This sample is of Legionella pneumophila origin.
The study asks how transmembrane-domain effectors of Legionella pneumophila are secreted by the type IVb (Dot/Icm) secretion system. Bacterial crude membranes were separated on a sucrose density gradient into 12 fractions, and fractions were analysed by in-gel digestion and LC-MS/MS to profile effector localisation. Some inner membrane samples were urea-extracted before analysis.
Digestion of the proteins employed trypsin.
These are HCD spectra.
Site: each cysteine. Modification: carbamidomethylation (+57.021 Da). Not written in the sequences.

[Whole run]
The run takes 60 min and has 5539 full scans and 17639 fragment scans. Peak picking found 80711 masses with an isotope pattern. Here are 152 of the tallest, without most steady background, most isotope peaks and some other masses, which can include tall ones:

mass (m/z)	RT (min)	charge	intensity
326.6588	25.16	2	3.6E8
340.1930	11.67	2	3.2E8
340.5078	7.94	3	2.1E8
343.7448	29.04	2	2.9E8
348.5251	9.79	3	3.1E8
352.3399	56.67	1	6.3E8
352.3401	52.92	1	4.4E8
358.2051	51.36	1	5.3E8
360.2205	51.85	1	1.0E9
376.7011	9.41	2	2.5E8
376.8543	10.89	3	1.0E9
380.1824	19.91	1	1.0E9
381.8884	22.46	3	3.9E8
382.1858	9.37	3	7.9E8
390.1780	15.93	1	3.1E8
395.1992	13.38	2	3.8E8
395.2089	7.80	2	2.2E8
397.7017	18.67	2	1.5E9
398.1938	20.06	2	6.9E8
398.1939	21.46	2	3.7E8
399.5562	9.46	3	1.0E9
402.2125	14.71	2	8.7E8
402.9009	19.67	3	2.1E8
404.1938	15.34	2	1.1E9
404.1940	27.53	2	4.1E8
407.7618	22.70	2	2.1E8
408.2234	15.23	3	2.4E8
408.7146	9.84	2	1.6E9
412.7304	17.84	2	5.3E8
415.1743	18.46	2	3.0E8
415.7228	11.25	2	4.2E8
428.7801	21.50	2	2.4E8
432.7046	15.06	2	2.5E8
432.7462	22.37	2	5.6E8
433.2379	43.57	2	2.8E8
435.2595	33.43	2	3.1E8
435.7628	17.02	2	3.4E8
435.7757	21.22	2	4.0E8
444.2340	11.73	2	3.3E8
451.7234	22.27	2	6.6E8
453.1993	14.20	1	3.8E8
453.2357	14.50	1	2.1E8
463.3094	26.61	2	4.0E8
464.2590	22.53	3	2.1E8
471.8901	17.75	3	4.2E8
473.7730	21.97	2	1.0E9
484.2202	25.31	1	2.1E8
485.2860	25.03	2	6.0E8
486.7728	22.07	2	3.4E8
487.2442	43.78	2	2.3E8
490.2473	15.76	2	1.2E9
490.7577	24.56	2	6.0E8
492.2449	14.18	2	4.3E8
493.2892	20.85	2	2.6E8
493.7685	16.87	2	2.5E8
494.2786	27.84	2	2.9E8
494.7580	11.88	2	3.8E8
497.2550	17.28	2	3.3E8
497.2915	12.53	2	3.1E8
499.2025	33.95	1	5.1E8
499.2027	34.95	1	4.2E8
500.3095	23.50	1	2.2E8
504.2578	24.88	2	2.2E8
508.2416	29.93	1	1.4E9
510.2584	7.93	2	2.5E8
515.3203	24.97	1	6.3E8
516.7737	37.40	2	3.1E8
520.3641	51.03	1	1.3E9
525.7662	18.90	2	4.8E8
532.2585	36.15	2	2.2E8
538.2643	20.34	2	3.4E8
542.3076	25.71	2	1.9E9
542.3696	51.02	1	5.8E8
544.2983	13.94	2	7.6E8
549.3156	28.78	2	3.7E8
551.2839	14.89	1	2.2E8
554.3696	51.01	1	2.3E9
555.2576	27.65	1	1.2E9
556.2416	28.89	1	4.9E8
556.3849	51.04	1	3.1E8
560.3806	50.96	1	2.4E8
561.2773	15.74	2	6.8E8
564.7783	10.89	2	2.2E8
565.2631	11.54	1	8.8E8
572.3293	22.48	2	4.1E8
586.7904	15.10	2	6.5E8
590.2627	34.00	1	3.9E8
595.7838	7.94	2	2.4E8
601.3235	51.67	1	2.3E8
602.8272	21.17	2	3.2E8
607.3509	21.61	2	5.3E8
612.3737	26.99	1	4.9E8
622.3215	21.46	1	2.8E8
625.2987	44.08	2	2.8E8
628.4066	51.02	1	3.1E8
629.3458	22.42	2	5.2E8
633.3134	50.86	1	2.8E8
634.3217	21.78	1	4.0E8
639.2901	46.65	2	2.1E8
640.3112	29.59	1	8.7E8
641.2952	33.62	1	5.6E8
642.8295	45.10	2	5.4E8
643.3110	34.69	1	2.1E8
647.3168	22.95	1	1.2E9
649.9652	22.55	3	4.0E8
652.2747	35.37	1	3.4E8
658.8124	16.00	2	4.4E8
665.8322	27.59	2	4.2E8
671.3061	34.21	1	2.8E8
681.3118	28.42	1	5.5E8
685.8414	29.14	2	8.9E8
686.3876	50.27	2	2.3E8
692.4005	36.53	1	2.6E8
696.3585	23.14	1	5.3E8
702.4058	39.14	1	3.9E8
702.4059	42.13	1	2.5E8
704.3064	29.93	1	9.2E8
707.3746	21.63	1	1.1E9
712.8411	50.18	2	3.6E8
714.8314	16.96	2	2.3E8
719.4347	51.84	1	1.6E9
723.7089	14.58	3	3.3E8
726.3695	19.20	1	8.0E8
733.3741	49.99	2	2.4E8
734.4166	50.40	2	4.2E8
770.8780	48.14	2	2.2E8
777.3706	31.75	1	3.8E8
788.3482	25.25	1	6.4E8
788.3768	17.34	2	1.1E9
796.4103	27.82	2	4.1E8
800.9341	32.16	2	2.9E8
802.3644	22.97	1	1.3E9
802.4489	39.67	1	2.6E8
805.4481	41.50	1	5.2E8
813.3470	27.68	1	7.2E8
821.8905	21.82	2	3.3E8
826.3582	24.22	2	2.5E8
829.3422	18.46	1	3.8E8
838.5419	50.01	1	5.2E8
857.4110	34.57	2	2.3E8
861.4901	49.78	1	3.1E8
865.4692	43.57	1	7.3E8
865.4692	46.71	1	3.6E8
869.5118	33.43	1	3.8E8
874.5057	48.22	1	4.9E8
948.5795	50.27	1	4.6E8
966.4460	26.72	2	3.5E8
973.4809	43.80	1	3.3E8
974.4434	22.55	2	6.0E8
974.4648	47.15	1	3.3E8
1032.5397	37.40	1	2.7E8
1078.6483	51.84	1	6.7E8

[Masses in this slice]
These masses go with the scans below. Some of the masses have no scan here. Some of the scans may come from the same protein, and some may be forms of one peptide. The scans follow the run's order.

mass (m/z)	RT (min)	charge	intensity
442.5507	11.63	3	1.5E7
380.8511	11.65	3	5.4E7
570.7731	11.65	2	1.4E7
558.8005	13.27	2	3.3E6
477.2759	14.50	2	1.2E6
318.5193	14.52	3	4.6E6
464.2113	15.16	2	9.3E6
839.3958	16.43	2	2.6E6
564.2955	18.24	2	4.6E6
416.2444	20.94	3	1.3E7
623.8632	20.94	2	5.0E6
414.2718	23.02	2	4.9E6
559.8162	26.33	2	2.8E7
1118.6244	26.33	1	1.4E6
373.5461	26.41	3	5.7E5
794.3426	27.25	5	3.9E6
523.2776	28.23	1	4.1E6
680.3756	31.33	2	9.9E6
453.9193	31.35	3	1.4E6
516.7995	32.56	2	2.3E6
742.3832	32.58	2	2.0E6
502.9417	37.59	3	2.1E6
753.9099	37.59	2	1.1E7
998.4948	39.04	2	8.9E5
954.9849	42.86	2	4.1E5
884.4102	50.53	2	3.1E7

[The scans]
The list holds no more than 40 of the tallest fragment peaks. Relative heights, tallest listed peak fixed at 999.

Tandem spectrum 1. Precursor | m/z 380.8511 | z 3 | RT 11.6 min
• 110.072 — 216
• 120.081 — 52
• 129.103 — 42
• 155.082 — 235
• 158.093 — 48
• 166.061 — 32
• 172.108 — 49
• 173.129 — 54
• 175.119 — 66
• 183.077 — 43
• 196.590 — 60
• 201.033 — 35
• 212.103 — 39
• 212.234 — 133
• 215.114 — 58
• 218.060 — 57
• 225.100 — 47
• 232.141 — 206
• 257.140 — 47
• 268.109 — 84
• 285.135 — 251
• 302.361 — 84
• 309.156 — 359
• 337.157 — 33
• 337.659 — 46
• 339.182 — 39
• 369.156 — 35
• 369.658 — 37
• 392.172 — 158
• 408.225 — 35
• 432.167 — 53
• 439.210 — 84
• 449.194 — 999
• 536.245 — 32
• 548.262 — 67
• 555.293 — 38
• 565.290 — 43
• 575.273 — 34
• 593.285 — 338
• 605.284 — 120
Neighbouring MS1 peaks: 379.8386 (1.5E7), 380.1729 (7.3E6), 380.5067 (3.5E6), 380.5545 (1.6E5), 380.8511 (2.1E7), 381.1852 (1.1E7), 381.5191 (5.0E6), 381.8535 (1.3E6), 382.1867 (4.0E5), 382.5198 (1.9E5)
What it could be:
#1 FHPGPGVGCGR (confidence 99%)
What each peak is:
• 110.072 — 216 Imm-H
• 120.081 — 52 Imm-F
• 129.103 — 42 ?
• 155.082 — 235 PG internal
• 158.093 — 48 y1-NH3
• 166.061 — 32 ?
• 172.108 — 49 ?
• 173.129 — 54 ?
• 175.119 — 66 y1
• 183.077 — 43 ?
• 196.590 — 60 y3^2+
• 201.033 — 35 ?
• 212.103 — 39 GPG internal
• 212.234 — 133 ?
• 215.114 — 58 y2-NH3
• 218.060 — 57 GC internal
• 225.100 — 47 y4^2+
• 232.141 — 206 y2
• 257.140 — 47 a2
• 268.109 — 84 ?
• 285.135 — 251 b2
• 302.361 — 84 ?
• 309.156 — 359 PGPG internal
• 337.157 — 33 ?
• 337.659 — 46 ?
• 339.182 — 39 ?
• 369.156 — 35 ?
• 369.658 — 37 ?
• 392.172 — 158 y3
• 408.225 — 35 PGPGV internal
• 432.167 — 53 y4-NH3
• 439.210 — 84 b4
• 449.194 — 999 y4
• 536.245 — 32 ?
• 548.262 — 67 y5
• 555.293 — 38 ?
• 565.290 — 43 a6
• 575.273 — 34 b6-H2O
• 593.285 — 338 b6
• 605.284 — 120 y6

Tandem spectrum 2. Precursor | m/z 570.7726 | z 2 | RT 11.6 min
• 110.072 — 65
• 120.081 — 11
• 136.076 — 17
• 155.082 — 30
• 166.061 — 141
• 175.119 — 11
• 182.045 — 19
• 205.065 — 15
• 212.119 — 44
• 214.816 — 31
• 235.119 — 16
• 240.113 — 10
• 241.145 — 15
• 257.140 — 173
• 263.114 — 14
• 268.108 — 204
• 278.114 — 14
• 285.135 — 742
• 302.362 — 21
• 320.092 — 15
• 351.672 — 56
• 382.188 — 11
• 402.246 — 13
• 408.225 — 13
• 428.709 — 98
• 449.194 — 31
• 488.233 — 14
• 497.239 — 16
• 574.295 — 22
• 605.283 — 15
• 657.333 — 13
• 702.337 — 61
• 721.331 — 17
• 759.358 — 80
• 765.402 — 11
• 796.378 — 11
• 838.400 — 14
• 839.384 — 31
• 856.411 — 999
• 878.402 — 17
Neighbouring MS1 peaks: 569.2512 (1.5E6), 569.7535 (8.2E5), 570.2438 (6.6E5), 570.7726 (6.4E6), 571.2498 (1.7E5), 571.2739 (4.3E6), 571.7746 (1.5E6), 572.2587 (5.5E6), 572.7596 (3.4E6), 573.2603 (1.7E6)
Same neutral mass as scan 1, at another charge and at about the same time. The peaks in common include scan 1's b2, y1, y4 and y6.
What it could be:
#1 FHPGPGVGCGR (confidence 99%)
What each peak is:
• 110.072 — 65 Imm-H
• 120.081 — 11 Imm-F
• 136.076 — 17 ?
• 155.082 — 30 PG internal
• 166.061 — 141 ?
• 175.119 — 11 y1
• 182.045 — 19 ?
• 205.065 — 15 ?
• 212.119 — 44 ?
• 214.816 — 31 ?
• 235.119 — 16 HP internal
• 240.113 — 10 ?
• 241.145 — 15 ?
• 257.140 — 173 a2
• 263.114 — 14 ?
• 268.108 — 204 ?
• 278.114 — 14 ?
• 285.135 — 742 b2
• 302.362 — 21 ?
• 320.092 — 15 ?
• 351.672 — 56 y7^2+
• 382.188 — 11 b3
• 402.246 — 13 ?
• 408.225 — 13 PGPGV internal
• 428.709 — 98 y9^2+
• 449.194 — 31 y4
• 488.233 — 14 ?
• 497.239 — 16 y10^2+
• 574.295 — 22 ?
• 605.283 — 15 y6
• 657.333 — 13 ?
• 702.337 — 61 y7
• 721.331 — 17 ?
• 759.358 — 80 y8
• 765.402 — 11 ?
• 796.378 — 11 ?
• 838.400 — 14 ?
• 839.384 — 31 y9-NH3
• 856.411 — 999 y9
• 878.402 — 17 ?

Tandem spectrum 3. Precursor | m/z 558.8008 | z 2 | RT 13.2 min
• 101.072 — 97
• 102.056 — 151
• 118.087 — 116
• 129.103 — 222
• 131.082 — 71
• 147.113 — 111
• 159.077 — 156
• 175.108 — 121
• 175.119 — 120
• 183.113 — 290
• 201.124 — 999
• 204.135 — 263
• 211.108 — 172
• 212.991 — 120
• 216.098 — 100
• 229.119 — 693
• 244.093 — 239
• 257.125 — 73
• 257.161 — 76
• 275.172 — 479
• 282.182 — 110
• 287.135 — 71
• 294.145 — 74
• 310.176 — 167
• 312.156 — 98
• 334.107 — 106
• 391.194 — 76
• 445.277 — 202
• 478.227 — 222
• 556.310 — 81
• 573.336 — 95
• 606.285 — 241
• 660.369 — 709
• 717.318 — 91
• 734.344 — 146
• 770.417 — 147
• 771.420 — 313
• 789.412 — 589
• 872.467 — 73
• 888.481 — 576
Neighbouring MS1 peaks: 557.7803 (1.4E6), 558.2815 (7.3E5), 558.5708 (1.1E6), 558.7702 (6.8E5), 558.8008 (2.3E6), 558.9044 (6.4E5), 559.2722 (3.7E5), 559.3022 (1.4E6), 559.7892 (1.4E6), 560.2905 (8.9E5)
What it could be:
#1 EVVESQGIAGK (confidence 99%)
What each peak is:
• 101.072 — 97 Imm-Q
• 102.056 — 151 a1
• 118.087 — 116 ?
• 129.103 — 222 y1-H2O
• 131.082 — 71 ?
• 147.113 — 111 y1
• 159.077 — 156 ?
• 175.108 — 121 ?
• 175.119 — 120 ?
• 183.113 — 290 ?
• 201.124 — 999 a2
• 204.135 — 263 y2
• 211.108 — 172 b2-H2O
• 212.991 — 120 ?
• 216.098 — 100 SQ internal
• 229.119 — 693 b2
• 244.093 — 239 ?
• 257.125 — 73 ?
• 257.161 — 76 y3-H2O
• 275.172 — 479 y3
• 282.182 — 110 ?
• 287.135 — 71 ?
• 294.145 — 74 ?
• 310.176 — 167 b3-H2O
• 312.156 — 98 ?
• 334.107 — 106 ?
• 391.194 — 76 ?
• 445.277 — 202 y5
• 478.227 — 222 ?
• 556.310 — 81 y6-NH3
• 573.336 — 95 y6
• 606.285 — 241 ?
• 660.369 — 709 y7
• 717.318 — 91 ?
• 734.344 — 146 ?
• 770.417 — 147 ?
• 771.420 — 313 ?
• 789.412 — 589 y8
• 872.467 — 73 ?
• 888.481 — 576 y9

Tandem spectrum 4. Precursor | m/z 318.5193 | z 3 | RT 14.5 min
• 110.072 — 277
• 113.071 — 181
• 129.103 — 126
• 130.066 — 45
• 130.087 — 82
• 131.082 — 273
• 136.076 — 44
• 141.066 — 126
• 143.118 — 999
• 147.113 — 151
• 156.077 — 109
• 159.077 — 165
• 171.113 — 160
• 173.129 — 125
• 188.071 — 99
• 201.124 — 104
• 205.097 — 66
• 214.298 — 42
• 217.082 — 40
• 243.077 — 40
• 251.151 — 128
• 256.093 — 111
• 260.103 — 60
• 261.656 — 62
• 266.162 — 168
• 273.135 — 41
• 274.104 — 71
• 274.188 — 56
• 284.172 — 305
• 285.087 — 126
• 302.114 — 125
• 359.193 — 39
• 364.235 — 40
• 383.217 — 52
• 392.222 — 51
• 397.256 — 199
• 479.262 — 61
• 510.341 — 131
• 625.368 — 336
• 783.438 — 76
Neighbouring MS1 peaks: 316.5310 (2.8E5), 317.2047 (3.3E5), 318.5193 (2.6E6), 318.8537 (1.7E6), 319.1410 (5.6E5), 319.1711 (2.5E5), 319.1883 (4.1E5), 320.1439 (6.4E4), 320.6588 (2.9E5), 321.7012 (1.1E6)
What it could be:
#1 AVGTDIIHK (confidence 99%)
What each peak is:
• 110.072 — 277 Imm-H
• 113.071 — 181 ?
• 129.103 — 126 y1-H2O
• 130.066 — 45 ?
• 130.087 — 82 y1-NH3
• 131.082 — 273 GT-CO internal
• 136.076 — 44 ?
• 141.066 — 126 GT-H2O internal
• 143.118 — 999 a2
• 147.113 — 151 y1
• 156.077 — 109 ?
• 159.077 — 165 GT internal
• 171.113 — 160 b2
• 173.129 — 125 ?
• 188.071 — 99 ?
• 201.124 — 104 ?
• 205.097 — 66 ?
• 214.298 — 42 ?
• 217.082 — 40 TD internal
• 243.077 — 40 ?
• 251.151 — 128 IH internal
• 256.093 — 111 GTD-H2O internal
• 260.103 — 60 ?
• 261.656 — 62 ?
• 266.162 — 168 y2-H2O
• 273.135 — 41 ?
• 274.104 — 71 GTD internal
• 274.188 — 56 ?
• 284.172 — 305 y2
• 285.087 — 126 ?
• 302.114 — 125 ?
• 359.193 — 39 ?
• 364.235 — 40 IIH internal
• 383.217 — 52 y7-H2O^2+
• 392.222 — 51 y7^2+
• 397.256 — 199 y3
• 479.262 — 61 DIIH internal
• 510.341 — 131 y4
• 625.368 — 336 y5
• 783.438 — 76 y7

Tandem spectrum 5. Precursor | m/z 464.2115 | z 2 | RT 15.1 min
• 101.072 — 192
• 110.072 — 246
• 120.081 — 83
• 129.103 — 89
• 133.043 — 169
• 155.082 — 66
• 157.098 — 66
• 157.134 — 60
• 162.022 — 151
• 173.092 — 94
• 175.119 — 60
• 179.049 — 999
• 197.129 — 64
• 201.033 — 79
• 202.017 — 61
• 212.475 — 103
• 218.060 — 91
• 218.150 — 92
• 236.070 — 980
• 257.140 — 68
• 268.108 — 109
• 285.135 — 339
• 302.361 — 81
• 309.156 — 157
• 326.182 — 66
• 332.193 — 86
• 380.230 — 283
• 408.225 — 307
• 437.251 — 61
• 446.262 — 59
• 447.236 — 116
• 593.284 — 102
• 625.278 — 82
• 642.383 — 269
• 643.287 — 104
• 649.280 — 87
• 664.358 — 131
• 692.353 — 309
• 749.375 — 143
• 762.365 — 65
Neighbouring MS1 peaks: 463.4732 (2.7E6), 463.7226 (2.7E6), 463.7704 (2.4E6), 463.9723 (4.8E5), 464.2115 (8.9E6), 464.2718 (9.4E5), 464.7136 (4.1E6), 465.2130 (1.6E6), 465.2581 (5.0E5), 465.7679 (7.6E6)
Compared with scan 2, the neutral mass is about 213.12 Da lighter. The peaks in common include scan 2's b2. Shifted by that mass: that scan's y4 to 236.070 (y2 here), y9 to 643.287 (y7 here).
What it could be:
#1 FHPGPGVGC (confidence 98%)
What each peak is:
• 101.072 — 192 ?
• 110.072 — 246 Imm-H
• 120.081 — 83 Imm-F
• 129.103 — 89 GV-CO internal
• 133.043 — 169 Imm-C(cam)
• 155.082 — 66 PG internal
• 157.098 — 66 GV internal
• 157.134 — 60 ?
• 162.022 — 151 ?
• 173.092 — 94 ?
• 175.119 — 60 ?
• 179.049 — 999 y1
• 197.129 — 64 ?
• 201.033 — 79 ?
• 202.017 — 61 ?
• 212.475 — 103 ?
• 218.060 — 91 y2-H2O
• 218.150 — 92 ?
• 236.070 — 980 y2
• 257.140 — 68 a2
• 268.108 — 109 ?
• 285.135 — 339 b2
• 302.361 — 81 ?
• 309.156 — 157 PGPG internal
• 326.182 — 66 ?
• 332.193 — 86 ?
• 380.230 — 283 ?
• 408.225 — 307 PGPGV internal
• 437.251 — 61 ?
• 446.262 — 59 ?
• 447.236 — 116 ?
• 593.284 — 102 b6
• 625.278 — 82 ?
• 642.383 — 269 ?
• 643.287 — 104 y7
• 649.280 — 87 ?
• 664.358 — 131 a7
• 692.353 — 309 b7
• 749.375 — 143 b8
• 762.365 — 65 ?

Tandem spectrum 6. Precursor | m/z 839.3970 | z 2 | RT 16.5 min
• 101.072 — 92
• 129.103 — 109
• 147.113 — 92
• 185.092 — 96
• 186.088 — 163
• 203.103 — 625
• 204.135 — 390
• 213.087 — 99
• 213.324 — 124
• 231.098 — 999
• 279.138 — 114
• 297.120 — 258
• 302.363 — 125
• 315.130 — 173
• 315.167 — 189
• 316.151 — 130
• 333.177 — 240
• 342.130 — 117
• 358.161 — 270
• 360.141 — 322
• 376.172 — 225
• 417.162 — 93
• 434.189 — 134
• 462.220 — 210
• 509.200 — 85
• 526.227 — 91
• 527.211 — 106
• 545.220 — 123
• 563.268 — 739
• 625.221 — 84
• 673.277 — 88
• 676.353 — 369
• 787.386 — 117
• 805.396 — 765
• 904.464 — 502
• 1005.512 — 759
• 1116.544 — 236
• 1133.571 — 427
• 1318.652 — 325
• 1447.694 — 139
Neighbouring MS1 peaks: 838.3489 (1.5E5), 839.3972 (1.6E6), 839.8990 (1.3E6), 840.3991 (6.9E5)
What it could be:
#1 TEEGQQTVEITEEGK (confidence 99%)
What each peak is:
• 101.072 — 92 Imm-Q
• 129.103 — 109 y1-H2O
• 147.113 — 92 y1
• 185.092 — 96 ?
• 186.088 — 163 GQ internal
• 203.103 — 625 a2
• 204.135 — 390 y2
• 213.087 — 99 b2-H2O
• 213.324 — 124 ?
• 231.098 — 999 b2
• 279.138 — 114 ?
• 297.120 — 258 EGQ-H2O internal
• 302.363 — 125 ?
• 315.130 — 173 EGQ internal
• 315.167 — 189 y3-H2O
• 316.151 — 130 y3-NH3
• 333.177 — 240 y3
• 342.130 — 117 b3-H2O
• 358.161 — 270 ?
• 360.141 — 322 b3
• 376.172 — 225 ?
• 417.162 — 93 b4
• 434.189 — 134 ?
• 462.220 — 210 y4
• 509.200 — 85 ?
• 526.227 — 91 ?
• 527.211 — 106 b5-H2O
• 545.220 — 123 b5
• 563.268 — 739 y5
• 625.221 — 84 ?
• 673.277 — 88 b6
• 676.353 — 369 y6
• 787.386 — 117 y7-H2O
• 805.396 — 765 y7
• 904.464 — 502 y8
• 1005.512 — 759 y9
• 1116.544 — 236 y10-NH3
• 1133.571 — 427 y10
• 1318.652 — 325 y12
• 1447.694 — 139 y13

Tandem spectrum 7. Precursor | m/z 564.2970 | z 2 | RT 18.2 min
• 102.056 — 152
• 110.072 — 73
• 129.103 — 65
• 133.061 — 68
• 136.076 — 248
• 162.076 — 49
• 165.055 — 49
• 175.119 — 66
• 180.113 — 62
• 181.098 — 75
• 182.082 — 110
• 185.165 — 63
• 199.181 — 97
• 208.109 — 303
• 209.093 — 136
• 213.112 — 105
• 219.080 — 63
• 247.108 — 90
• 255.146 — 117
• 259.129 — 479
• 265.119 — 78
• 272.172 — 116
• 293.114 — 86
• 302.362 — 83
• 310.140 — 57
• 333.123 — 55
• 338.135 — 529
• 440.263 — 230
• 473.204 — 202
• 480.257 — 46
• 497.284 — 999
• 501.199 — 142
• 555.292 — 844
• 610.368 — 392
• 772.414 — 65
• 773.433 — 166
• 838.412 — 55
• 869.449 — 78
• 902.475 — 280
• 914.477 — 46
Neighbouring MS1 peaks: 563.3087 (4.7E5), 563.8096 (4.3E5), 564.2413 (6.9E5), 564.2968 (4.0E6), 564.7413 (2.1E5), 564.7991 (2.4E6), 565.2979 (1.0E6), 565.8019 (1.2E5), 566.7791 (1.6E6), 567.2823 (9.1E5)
What it could be: no peptide assigned

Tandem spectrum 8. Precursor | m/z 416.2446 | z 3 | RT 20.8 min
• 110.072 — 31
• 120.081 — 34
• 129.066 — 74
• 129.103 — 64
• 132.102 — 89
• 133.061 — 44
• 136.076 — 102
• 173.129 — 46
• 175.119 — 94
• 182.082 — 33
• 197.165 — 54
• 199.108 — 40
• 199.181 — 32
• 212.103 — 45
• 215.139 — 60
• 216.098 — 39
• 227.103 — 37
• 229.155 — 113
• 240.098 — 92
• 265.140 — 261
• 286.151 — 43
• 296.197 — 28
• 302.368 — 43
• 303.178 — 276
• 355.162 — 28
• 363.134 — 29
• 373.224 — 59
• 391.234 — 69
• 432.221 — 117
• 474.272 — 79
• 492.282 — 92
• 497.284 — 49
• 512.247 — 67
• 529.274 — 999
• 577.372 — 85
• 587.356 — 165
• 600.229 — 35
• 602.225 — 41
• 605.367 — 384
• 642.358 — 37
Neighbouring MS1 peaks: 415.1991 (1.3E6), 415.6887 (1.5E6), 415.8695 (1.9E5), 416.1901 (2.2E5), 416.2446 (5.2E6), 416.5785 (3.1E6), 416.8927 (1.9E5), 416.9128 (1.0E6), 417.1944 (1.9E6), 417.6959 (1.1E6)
What it could be:
#1 KYVTILPEQR (confidence 99%)
What each peak is:
• 110.072 — 31 ?
• 120.081 — 34 ?
• 129.066 — 74 ?
• 129.103 — 64 ?
• 132.102 — 89 ?
• 133.061 — 44 ?
• 136.076 — 102 Imm-Y
• 173.129 — 46 ?
• 175.119 — 94 y1
• 182.082 — 33 ?
• 197.165 — 54 ?
• 199.108 — 40 PE-CO internal
• 199.181 — 32 ?
• 212.103 — 45 ?
• 215.139 — 60 TI internal
• 216.098 — 39 ?
• 227.103 — 37 PE internal
• 229.155 — 113 ?
• 240.098 — 92 ?
• 265.140 — 261 y4^2+
• 286.151 — 43 y2-NH3
• 296.197 — 28 ?
• 302.368 — 43 ?
• 303.178 — 276 y2
• 355.162 — 28 PEQ internal
• 363.134 — 29 ?
• 373.224 — 59 b3-H2O
• 391.234 — 69 b3
• 432.221 — 117 y3
• 474.272 — 79 b4-H2O
• 492.282 — 92 b4
• 497.284 — 49 ?
• 512.247 — 67 y4-NH3
• 529.274 — 999 y4
• 577.372 — 85 a5
• 587.356 — 165 b5-H2O
• 600.229 — 35 ?
• 602.225 — 41 ?
• 605.367 — 384 b5
• 642.358 — 37 y5

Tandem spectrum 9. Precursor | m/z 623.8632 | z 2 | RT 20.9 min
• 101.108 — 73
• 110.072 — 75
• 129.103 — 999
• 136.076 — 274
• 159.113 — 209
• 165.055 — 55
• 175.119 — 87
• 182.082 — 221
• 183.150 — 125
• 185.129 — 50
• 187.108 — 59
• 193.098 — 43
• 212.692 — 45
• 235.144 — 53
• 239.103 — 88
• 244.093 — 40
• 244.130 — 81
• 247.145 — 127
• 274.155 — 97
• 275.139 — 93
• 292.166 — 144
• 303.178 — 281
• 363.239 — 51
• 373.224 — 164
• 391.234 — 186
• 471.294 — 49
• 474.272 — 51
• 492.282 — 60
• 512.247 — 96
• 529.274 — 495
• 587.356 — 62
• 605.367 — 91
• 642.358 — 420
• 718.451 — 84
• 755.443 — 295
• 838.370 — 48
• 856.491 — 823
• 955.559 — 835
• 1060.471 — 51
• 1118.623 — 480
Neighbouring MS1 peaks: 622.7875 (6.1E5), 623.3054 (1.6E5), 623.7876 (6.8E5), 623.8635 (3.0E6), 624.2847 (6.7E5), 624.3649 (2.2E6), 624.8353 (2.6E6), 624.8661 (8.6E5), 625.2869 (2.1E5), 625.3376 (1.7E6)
Same neutral mass as scan 8, at another charge and at about the same time. Recurring here: that scan's b3, b4, b5, y1, y2, y4 and y5.
What it could be:
#1 KYVTILPEQR (confidence 99%)
What each peak is:
• 101.108 — 73 a1
• 110.072 — 75 ?
• 129.103 — 999 ?
• 136.076 — 274 Imm-Y
• 159.113 — 209 ?
• 165.055 — 55 ?
• 175.119 — 87 y1
• 182.082 — 221 ?
• 183.150 — 125 ?
• 185.129 — 50 ?
• 187.108 — 59 ?
• 193.098 — 43 ?
• 212.692 — 45 ?
• 235.144 — 53 ?
• 239.103 — 88 ?
• 244.093 — 40 ?
• 244.130 — 81 ?
• 247.145 — 127 ?
• 274.155 — 97 b2-H2O
• 275.139 — 93 b2-NH3
• 292.166 — 144 b2
• 303.178 — 281 y2
• 363.239 — 51 a3
• 373.224 — 164 b3-H2O
• 391.234 — 186 b3
• 471.294 — 49 ?
• 474.272 — 51 b4-H2O
• 492.282 — 60 b4
• 512.247 — 96 y4-NH3
• 529.274 — 495 y4
• 587.356 — 62 b5-H2O
• 605.367 — 91 b5
• 642.358 — 420 y5
• 718.451 — 84 b6
• 755.443 — 295 y6
• 838.370 — 48 ?
• 856.491 — 823 y7
• 955.559 — 835 y8
• 1060.471 — 51 ?
• 1118.623 — 480 y9

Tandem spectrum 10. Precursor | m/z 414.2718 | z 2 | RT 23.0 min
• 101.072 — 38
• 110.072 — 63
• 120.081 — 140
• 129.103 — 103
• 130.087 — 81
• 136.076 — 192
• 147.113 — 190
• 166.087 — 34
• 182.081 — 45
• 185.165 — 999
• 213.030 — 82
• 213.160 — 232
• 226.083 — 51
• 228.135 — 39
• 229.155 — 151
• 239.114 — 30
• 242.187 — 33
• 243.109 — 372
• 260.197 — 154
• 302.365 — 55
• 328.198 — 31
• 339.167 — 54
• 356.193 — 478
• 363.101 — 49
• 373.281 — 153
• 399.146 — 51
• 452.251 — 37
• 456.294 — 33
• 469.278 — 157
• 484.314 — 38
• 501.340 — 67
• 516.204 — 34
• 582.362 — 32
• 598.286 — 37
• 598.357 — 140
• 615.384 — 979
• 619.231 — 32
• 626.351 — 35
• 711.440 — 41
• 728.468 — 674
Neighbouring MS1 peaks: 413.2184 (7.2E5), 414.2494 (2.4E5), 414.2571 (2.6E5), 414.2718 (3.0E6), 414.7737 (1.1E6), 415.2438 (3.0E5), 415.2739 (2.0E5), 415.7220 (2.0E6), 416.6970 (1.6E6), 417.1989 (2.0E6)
What it could be:
#1 VLNQLLK (confidence 99%)
What each peak is:
• 101.072 — 38 Imm-Q
• 110.072 — 63 ?
• 120.081 — 140 ?
• 129.103 — 103 y1-H2O
• 130.087 — 81 y1-NH3
• 136.076 — 192 ?
• 147.113 — 190 y1
• 166.087 — 34 ?
• 182.081 — 45 ?
• 185.165 — 999 a2
• 213.030 — 82 ?
• 213.160 — 232 b2
• 226.083 — 51 ?
• 228.135 — 39 LN internal
• 229.155 — 151 ?
• 239.114 — 30 ?
• 242.187 — 33 y2-H2O
• 243.109 — 372 NQ internal
• 260.197 — 154 y2
• 302.365 — 55 ?
• 328.198 — 31 ?
• 339.167 — 54 ?
• 356.193 — 478 LNQ internal
• 363.101 — 49 ?
• 373.281 — 153 y3
• 399.146 — 51 ?
• 452.251 — 37 ?
• 456.294 — 33 ?
• 469.278 — 157 LNQL internal
• 484.314 — 38 y4-NH3
• 501.340 — 67 y4
• 516.204 — 34 ?
• 582.362 — 32 ?
• 598.286 — 37 ?
• 598.357 — 140 y5-NH3
• 615.384 — 979 y5
• 619.231 — 32 ?
• 626.351 — 35 ?
• 711.440 — 41 y6-NH3
• 728.468 — 674 y6

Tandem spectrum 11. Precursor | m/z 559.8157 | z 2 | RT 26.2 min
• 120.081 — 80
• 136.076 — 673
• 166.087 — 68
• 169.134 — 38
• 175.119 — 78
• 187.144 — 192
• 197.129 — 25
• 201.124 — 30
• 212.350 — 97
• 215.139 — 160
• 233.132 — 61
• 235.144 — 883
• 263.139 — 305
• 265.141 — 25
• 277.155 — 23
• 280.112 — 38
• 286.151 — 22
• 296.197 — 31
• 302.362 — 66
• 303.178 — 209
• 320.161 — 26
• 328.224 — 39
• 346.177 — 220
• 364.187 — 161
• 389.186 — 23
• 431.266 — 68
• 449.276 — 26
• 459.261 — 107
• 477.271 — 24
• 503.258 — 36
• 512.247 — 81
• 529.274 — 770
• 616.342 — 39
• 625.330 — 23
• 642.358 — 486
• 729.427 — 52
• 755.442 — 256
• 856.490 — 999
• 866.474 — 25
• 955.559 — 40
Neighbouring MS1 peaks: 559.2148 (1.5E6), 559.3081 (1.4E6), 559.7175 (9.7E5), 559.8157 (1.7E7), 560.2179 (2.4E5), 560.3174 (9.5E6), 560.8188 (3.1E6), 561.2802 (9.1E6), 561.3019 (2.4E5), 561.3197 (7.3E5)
Compared with scan 9, this peptide measures about 128.10 Da lighter. Recurring here: that scan's y1, y2, y4, y5, y6, y7 and y8. Moved by the same mass: that scan's b3 to 263.139 (b2 here), b4 to 364.187 (b3 here), b5 to 477.271 (b4 here).
What it could be:
#1 YVTILPEQR (confidence 99%)
What each peak is:
• 120.081 — 80 ?
• 136.076 — 673 Imm-Y
• 166.087 — 68 ?
• 169.134 — 38 ?
• 175.119 — 78 y1
• 187.144 — 192 TI-CO internal
• 197.129 — 25 TI-H2O internal
• 201.124 — 30 VT internal
• 212.350 — 97 ?
• 215.139 — 160 TI internal
• 233.132 — 61 ?
• 235.144 — 883 a2
• 263.139 — 305 b2
• 265.141 — 25 y4^2+
• 277.155 — 23 ?
• 280.112 — 38 ?
• 286.151 — 22 y2-NH3
• 296.197 — 31 ?
• 302.362 — 66 ?
• 303.178 — 209 y2
• 320.161 — 26 ?
• 328.224 — 39 TIL internal
• 346.177 — 220 b3-H2O
• 364.187 — 161 b3
• 389.186 — 23 ?
• 431.266 — 68 ?
• 449.276 — 26 a4
• 459.261 — 107 b4-H2O
• 477.271 — 24 b4
• 503.258 — 36 ?
• 512.247 — 81 y4-NH3
• 529.274 — 770 y4
• 616.342 — 39 ?
• 625.330 — 23 y5-NH3
• 642.358 — 486 y5
• 729.427 — 52 ?
• 755.442 — 256 y6
• 856.490 — 999 y7
• 866.474 — 25 ?
• 955.559 — 40 y8

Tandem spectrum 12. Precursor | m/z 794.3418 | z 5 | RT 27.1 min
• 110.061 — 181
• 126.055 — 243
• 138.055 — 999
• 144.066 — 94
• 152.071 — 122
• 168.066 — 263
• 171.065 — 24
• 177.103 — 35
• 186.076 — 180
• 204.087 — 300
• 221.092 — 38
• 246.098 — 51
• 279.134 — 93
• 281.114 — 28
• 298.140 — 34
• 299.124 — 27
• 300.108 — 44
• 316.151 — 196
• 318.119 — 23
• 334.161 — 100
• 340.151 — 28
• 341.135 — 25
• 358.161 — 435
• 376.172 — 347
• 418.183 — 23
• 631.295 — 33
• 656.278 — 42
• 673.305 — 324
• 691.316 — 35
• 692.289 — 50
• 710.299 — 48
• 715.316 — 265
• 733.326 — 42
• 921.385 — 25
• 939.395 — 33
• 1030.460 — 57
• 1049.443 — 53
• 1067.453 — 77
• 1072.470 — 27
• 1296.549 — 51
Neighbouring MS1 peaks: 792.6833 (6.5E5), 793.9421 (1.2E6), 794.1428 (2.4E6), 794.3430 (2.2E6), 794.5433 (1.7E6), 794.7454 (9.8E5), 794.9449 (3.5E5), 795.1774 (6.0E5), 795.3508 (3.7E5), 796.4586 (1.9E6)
What it could be: not identified

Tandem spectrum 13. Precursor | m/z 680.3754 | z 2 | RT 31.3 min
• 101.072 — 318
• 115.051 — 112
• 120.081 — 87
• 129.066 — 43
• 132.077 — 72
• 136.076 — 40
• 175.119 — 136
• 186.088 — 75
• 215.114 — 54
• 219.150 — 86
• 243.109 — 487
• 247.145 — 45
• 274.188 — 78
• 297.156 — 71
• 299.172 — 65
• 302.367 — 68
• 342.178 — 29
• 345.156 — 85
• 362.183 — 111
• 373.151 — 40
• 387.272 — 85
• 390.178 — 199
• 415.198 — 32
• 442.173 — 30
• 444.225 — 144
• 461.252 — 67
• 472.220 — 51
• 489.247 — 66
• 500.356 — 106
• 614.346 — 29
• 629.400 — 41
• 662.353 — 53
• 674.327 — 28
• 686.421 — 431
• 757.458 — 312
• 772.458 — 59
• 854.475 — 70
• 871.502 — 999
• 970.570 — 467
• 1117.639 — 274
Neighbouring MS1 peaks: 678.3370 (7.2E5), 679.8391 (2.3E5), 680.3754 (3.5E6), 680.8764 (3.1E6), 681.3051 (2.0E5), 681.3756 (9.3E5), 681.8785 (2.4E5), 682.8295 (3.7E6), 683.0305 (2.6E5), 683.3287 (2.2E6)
What it could be:
#1 GGQFVNAGEIIVR (confidence 99%)
What each peak is:
• 101.072 — 318 Imm-Q
• 115.051 — 112 b2
• 120.081 — 87 Imm-F
• 129.066 — 43 AG internal
• 132.077 — 72 ?
• 136.076 — 40 ?
• 175.119 — 136 y1
• 186.088 — 75 GQ internal
• 215.114 — 54 a3
• 219.150 — 86 FV-CO internal
• 243.109 — 487 b3
• 247.145 — 45 FV internal
• 274.188 — 78 y2
• 297.156 — 71 ?
• 299.172 — 65 ?
• 302.367 — 68 ?
• 342.178 — 29 VNAG internal
• 345.156 — 85 ?
• 362.183 — 111 a4
• 373.151 — 40 b4-NH3
• 387.272 — 85 y3
• 390.178 — 199 b4
• 415.198 — 32 ?
• 442.173 — 30 ?
• 444.225 — 144 ?
• 461.252 — 67 a5
• 472.220 — 51 b5-NH3
• 489.247 — 66 b5
• 500.356 — 106 y4
• 614.346 — 29 y11-H2O^2+
• 629.400 — 41 y5
• 662.353 — 53 ?
• 674.327 — 28 b7
• 686.421 — 431 y6
• 757.458 — 312 y7
• 772.458 — 59 ?
• 854.475 — 70 y8-NH3
• 871.502 — 999 y8
• 970.570 — 467 y9
• 1117.639 — 274 y10

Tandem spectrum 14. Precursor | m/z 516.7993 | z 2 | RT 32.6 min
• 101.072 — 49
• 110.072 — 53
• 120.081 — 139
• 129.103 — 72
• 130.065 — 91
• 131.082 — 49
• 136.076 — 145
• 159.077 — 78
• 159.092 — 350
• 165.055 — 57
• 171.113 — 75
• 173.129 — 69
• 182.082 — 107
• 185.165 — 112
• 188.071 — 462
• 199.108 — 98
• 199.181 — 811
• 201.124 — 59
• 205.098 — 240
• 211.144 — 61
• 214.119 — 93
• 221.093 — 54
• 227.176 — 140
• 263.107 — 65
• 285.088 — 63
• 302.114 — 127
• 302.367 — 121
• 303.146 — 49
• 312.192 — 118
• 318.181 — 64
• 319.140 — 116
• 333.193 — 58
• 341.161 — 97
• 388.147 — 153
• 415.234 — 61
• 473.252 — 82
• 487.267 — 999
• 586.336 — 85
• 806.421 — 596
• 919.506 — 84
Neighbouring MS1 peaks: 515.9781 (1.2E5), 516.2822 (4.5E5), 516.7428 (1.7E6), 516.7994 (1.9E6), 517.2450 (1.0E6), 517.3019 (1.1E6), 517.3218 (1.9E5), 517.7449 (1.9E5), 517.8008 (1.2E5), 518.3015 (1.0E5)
What it could be:
#1 IIGYVPGWK (confidence 99%)
What each peak is:
• 101.072 — 49 ?
• 110.072 — 53 ?
• 120.081 — 139 ?
• 129.103 — 72 y1-H2O
• 130.065 — 91 ?
• 131.082 — 49 ?
• 136.076 — 145 Imm-Y
• 159.077 — 78 ?
• 159.092 — 350 Imm-W
• 165.055 — 57 ?
• 171.113 — 75 IG internal
• 173.129 — 69 ?
• 182.082 — 107 ?
• 185.165 — 112 ?
• 188.071 — 462 ?
• 199.108 — 98 ?
• 199.181 — 811 a2
• 201.124 — 59 ?
• 205.098 — 240 ?
• 211.144 — 61 ?
• 214.119 — 93 ?
• 221.093 — 54 GY internal
• 227.176 — 140 b2
• 263.107 — 65 ?
• 285.088 — 63 ?
• 302.114 — 127 ?
• 302.367 — 121 ?
• 303.146 — 49 ?
• 312.192 — 118 ?
• 318.181 — 64 ?
• 319.140 — 116 ?
• 333.193 — 58 y2
• 341.161 — 97 PGW internal
• 388.147 — 153 ?
• 415.234 — 61 ?
• 473.252 — 82 ?
• 487.267 — 999 y4
• 586.336 — 85 y5
• 806.421 — 596 y7
• 919.506 — 84 y8

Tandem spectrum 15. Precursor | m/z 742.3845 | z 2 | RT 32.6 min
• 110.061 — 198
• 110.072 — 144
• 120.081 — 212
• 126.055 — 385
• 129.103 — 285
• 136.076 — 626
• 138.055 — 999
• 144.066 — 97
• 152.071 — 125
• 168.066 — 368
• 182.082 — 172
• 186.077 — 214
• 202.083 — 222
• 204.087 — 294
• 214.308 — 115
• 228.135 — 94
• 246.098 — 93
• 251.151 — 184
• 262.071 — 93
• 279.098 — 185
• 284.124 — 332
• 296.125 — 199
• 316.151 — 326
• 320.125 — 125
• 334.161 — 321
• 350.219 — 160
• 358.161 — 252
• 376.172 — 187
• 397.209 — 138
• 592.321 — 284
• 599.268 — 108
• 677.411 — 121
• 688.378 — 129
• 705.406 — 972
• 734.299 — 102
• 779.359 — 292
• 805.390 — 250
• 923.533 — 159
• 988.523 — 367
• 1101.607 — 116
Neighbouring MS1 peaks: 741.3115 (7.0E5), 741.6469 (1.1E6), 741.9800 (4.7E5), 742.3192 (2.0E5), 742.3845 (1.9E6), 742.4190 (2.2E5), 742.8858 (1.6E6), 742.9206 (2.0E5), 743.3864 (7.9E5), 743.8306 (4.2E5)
What it could be:
#1 IHVQNLPGELSNY (confidence 99%)
What each peak is:
• 110.061 — 198 ?
• 110.072 — 144 Imm-H
• 120.081 — 212 ?
• 126.055 — 385 ?
• 129.103 — 285 ?
• 136.076 — 626 Imm-Y
• 138.055 — 999 ?
• 144.066 — 97 ?
• 152.071 — 125 ?
• 168.066 — 368 ?
• 182.082 — 172 y1
• 186.077 — 214 ?
• 202.083 — 222 ?
• 204.087 — 294 ?
• 214.308 — 115 ?
• 228.135 — 94 ?
• 246.098 — 93 ?
• 251.151 — 184 b2
• 262.071 — 93 ?
• 279.098 — 185 y2-NH3
• 284.124 — 332 PGE internal
• 296.125 — 199 y2
• 316.151 — 326 ?
• 320.125 — 125 ?
• 334.161 — 321 ?
• 350.219 — 160 b3
• 358.161 — 252 ?
• 376.172 — 187 ?
• 397.209 — 138 LPGE internal
• 592.321 — 284 b5
• 599.268 — 108 ?
• 677.411 — 121 a6
• 688.378 — 129 b6-NH3
• 705.406 — 972 b6
• 734.299 — 102 ?
• 779.359 — 292 y7
• 805.390 — 250 ?
• 923.533 — 159 ?
• 988.523 — 367 b9
• 1101.607 — 116 b10

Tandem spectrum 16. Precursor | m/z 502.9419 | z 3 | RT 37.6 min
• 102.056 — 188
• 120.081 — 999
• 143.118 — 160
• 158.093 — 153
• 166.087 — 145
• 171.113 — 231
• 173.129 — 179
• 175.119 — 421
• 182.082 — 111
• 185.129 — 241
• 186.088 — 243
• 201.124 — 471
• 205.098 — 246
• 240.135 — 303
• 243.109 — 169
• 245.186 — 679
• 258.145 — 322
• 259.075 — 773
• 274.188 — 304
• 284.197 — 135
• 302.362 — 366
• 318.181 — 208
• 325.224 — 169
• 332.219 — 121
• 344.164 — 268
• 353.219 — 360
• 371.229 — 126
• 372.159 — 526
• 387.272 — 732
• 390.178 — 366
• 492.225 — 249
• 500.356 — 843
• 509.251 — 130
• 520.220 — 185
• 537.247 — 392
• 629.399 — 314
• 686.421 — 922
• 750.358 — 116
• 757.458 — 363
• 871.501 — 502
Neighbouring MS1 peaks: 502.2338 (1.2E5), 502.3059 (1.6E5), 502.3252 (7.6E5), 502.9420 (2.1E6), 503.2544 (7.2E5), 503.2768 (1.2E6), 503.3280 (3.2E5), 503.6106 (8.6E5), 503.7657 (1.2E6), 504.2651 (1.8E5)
Against scan 13, the neutral mass is about 147.07 Da heavier. The peaks in common include that scan's y1, y2, y3, y4, y5, y6, y7 and y8. Shifted by that mass: that scan's b3 to 390.178 (b4 here), b4 to 537.247 (b5 here).
What it could be:
#1 FGGQFVNAGEIIVR (confidence 99%)
What each peak is:
• 102.056 — 188 Imm-E
• 120.081 — 999 Imm-F
• 143.118 — 160 ?
• 158.093 — 153 y1-NH3
• 166.087 — 145 ?
• 171.113 — 231 ?
• 173.129 — 179 ?
• 175.119 — 421 y1
• 182.082 — 111 ?
• 185.129 — 241 ?
• 186.088 — 243 GQ internal
• 201.124 — 471 ?
• 205.098 — 246 b2
• 240.135 — 303 ?
• 243.109 — 169 GGQ internal
• 245.186 — 679 ?
• 258.145 — 322 ?
• 259.075 — 773 ?
• 274.188 — 304 y2
• 284.197 — 135 ?
• 302.362 — 366 ?
• 318.181 — 208 ?
• 325.224 — 169 ?
• 332.219 — 121 ?
• 344.164 — 268 ?
• 353.219 — 360 ?
• 371.229 — 126 ?
• 372.159 — 526 ?
• 387.272 — 732 y3
• 390.178 — 366 b4
• 492.225 — 249 ?
• 500.356 — 843 y4
• 509.251 — 130 a5
• 520.220 — 185 b5-NH3
• 537.247 — 392 b5
• 629.399 — 314 y5
• 686.421 — 922 y6
• 750.358 — 116 b7
• 757.458 — 363 y7
• 871.501 — 502 y8

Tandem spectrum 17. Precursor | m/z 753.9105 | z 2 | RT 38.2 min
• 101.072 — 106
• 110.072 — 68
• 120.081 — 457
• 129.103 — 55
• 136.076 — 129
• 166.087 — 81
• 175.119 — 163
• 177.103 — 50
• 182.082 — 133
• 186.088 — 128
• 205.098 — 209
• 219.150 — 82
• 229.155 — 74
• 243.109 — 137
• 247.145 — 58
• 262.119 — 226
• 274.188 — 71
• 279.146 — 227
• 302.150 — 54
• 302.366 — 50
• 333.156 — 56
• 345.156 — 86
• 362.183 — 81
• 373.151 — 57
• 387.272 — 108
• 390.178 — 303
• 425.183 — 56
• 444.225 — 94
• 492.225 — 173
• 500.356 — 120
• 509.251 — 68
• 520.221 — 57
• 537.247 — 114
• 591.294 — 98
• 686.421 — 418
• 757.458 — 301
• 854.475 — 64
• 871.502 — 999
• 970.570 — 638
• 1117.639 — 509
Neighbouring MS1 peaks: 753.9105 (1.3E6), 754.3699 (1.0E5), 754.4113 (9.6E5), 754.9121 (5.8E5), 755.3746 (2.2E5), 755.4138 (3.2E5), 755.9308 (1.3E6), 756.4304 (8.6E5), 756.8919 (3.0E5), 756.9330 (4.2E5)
The same neutral mass as scan 16, in a different charge state. Recurring here: that scan's b5, y1, y2, y3, y4, y6, y7 and y8.
What it could be:
#1 FGGQFVNAGEIIVR (confidence 99%)
What each peak is:
• 101.072 — 106 Imm-Q
• 110.072 — 68 ?
• 120.081 — 457 Imm-F
• 129.103 — 55 ?
• 136.076 — 129 ?
• 166.087 — 81 ?
• 175.119 — 163 y1
• 177.103 — 50 a2
• 182.082 — 133 ?
• 186.088 — 128 GQ internal
• 205.098 — 209 b2
• 219.150 — 82 FV-CO internal
• 229.155 — 74 ?
• 243.109 — 137 GGQ internal
• 247.145 — 58 FV internal
• 262.119 — 226 b3
• 274.188 — 71 y2
• 279.146 — 227 ?
• 302.150 — 54 ?
• 302.366 — 50 ?
• 333.156 — 56 GQF internal
• 345.156 — 86 ?
• 362.183 — 81 a4
• 373.151 — 57 b4-NH3
• 387.272 — 108 y3
• 390.178 — 303 b4
• 425.183 — 56 ?
• 444.225 — 94 ?
• 492.225 — 173 ?
• 500.356 — 120 y4
• 509.251 — 68 a5
• 520.221 — 57 b5-NH3
• 537.247 — 114 b5
• 591.294 — 98 ?
• 686.421 — 418 y6
• 757.458 — 301 y7
• 854.475 — 64 y8-NH3
• 871.502 — 999 y8
• 970.570 — 638 y9
• 1117.639 — 509 y10

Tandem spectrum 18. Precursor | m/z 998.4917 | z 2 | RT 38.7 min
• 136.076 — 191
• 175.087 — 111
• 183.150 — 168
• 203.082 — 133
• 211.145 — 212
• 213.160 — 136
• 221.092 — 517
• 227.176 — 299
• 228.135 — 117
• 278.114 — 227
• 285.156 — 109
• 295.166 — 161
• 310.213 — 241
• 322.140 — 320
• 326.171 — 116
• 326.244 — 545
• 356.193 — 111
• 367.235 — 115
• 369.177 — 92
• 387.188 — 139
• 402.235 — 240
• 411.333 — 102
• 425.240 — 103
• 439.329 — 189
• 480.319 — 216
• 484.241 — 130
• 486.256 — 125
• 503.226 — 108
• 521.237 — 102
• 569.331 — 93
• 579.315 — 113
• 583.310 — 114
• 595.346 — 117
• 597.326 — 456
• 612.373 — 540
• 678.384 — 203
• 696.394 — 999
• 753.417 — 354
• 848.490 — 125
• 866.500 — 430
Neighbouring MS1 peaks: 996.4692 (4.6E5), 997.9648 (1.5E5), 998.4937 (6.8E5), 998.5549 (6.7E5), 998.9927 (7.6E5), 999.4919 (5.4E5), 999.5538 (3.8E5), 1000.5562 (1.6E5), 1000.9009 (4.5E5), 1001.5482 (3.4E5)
What it could be: no peptide assigned

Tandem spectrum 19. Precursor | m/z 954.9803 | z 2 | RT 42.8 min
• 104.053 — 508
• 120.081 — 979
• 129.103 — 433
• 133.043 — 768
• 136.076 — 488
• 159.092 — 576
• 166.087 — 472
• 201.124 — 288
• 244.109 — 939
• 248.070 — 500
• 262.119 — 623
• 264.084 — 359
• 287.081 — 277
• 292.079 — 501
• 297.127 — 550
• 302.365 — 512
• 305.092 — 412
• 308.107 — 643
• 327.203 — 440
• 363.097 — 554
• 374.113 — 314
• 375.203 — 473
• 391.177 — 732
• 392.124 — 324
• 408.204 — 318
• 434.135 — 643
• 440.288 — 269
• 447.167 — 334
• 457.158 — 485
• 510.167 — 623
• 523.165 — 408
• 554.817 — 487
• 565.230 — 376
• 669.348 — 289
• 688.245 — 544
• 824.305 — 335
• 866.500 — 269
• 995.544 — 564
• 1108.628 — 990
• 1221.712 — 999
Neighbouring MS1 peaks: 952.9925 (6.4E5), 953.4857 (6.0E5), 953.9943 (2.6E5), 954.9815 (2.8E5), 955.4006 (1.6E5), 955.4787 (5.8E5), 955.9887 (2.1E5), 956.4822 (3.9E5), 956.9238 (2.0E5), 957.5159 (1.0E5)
What it could be:
#1 LPTKPTEVELISGSCMF (confidence 99%)
What each peak is:
• 104.053 — 508 Imm-M
• 120.081 — 979 Imm-F
• 129.103 — 433 ?
• 133.043 — 768 Imm-C(cam)
• 136.076 — 488 ?
• 159.092 — 576 ?
• 166.087 — 472 y1
• 201.124 — 288 ?
• 244.109 — 939 ?
• 248.070 — 500 ?
• 262.119 — 623 ?
• 264.084 — 359 ?
• 287.081 — 277 GSC-H2O internal
• 292.079 — 501 ?
• 297.127 — 550 y2
• 302.365 — 512 ?
• 305.092 — 412 GSC internal
• 308.107 — 643 ?
• 327.203 — 440 PTK internal
• 363.097 — 554 ?
• 374.113 — 314 ?
• 375.203 — 473 ?
• 391.177 — 732 ?
• 392.124 — 324 SGSC internal
• 408.204 — 318 ?
• 434.135 — 643 ?
• 440.288 — 269 b4
• 447.167 — 334 ?
• 457.158 — 485 y3
• 510.167 — 623 ?
• 523.165 — 408 ?
• 554.817 — 487 b10^2+
• 565.230 — 376 ?
• 669.348 — 289 PTEVEL internal
• 688.245 — 544 y6
• 824.305 — 335 ?
• 866.500 — 269 b8
• 995.544 — 564 b9
• 1108.628 — 990 b10
• 1221.712 — 999 b11

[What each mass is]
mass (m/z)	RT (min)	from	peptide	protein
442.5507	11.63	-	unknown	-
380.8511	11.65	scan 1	FHPGPGVGCGR	rpmA
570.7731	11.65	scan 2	FHPGPGVGCGR	rpmA
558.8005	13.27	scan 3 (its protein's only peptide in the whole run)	EVVESQGIAGK	Uncharacterized protein (A0A2S6EXK6) (rests on one peptide)
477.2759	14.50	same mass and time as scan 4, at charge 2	AVGTDIIHK	Amino acid dehydrogenase (O85768)
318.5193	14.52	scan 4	AVGTDIIHK	Amino acid dehydrogenase (O85768)
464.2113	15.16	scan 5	FHPGPGVGC	rpmA
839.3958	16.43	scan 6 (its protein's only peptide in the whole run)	TEEGQQTVEITEEGK	Type IV secretion protein Dot (A0A2S6F270) (rests on one peptide)
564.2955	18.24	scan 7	unknown	-
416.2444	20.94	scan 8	KYVTILPEQR	rpmA
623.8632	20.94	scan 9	KYVTILPEQR	rpmA
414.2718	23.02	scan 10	VLNQLLK	Glycosyltransferase family 2 protein (A0A2S6F1L0)
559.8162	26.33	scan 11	YVTILPEQR	rpmA
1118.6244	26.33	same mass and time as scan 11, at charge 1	YVTILPEQR	rpmA
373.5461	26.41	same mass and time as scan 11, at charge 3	YVTILPEQR	rpmA
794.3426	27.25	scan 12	unknown	-
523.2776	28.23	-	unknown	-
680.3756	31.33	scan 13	GGQFVNAGEIIVR	rpmA
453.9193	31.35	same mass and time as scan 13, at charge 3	GGQFVNAGEIIVR	rpmA
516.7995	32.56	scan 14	IIGYVPGWK	chitinase (A0AAN5PK09)
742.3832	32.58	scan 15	IHVQNLPGELSNY	chitinase (A0AAN5PK09)
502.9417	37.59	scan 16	FGGQFVNAGEIIVR	rpmA
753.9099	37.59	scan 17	FGGQFVNAGEIIVR	rpmA
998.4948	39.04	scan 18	unknown	-
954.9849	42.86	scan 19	LPTKPTEVELISGSCMF	Glycosyltransferase family 2 protein (A0A2S6F1L0)
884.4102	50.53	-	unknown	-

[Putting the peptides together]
- Scans 1, 2, 5, 8, 9, 11, 13, 16 and 17: 6 peptides of Large ribosomal subunit protein bL27 (rpmA, Q5ZS69). These scans cover residues 26-39, 45-55 and 78-87 of its 92 residues.
- Scans 10 and 19: 2 peptides of Glycosyltransferase family 2 protein (C3928_04590, A0A2S6F1L0). These scans cover residues 142-148 and 169-185 of its 297 residues.
- Scans 14 and 15: 2 peptides of chitinase (JBJ86_13710, A0AAN5PK09). These scans cover residues 259-271 and 447-455 of its 783 residues.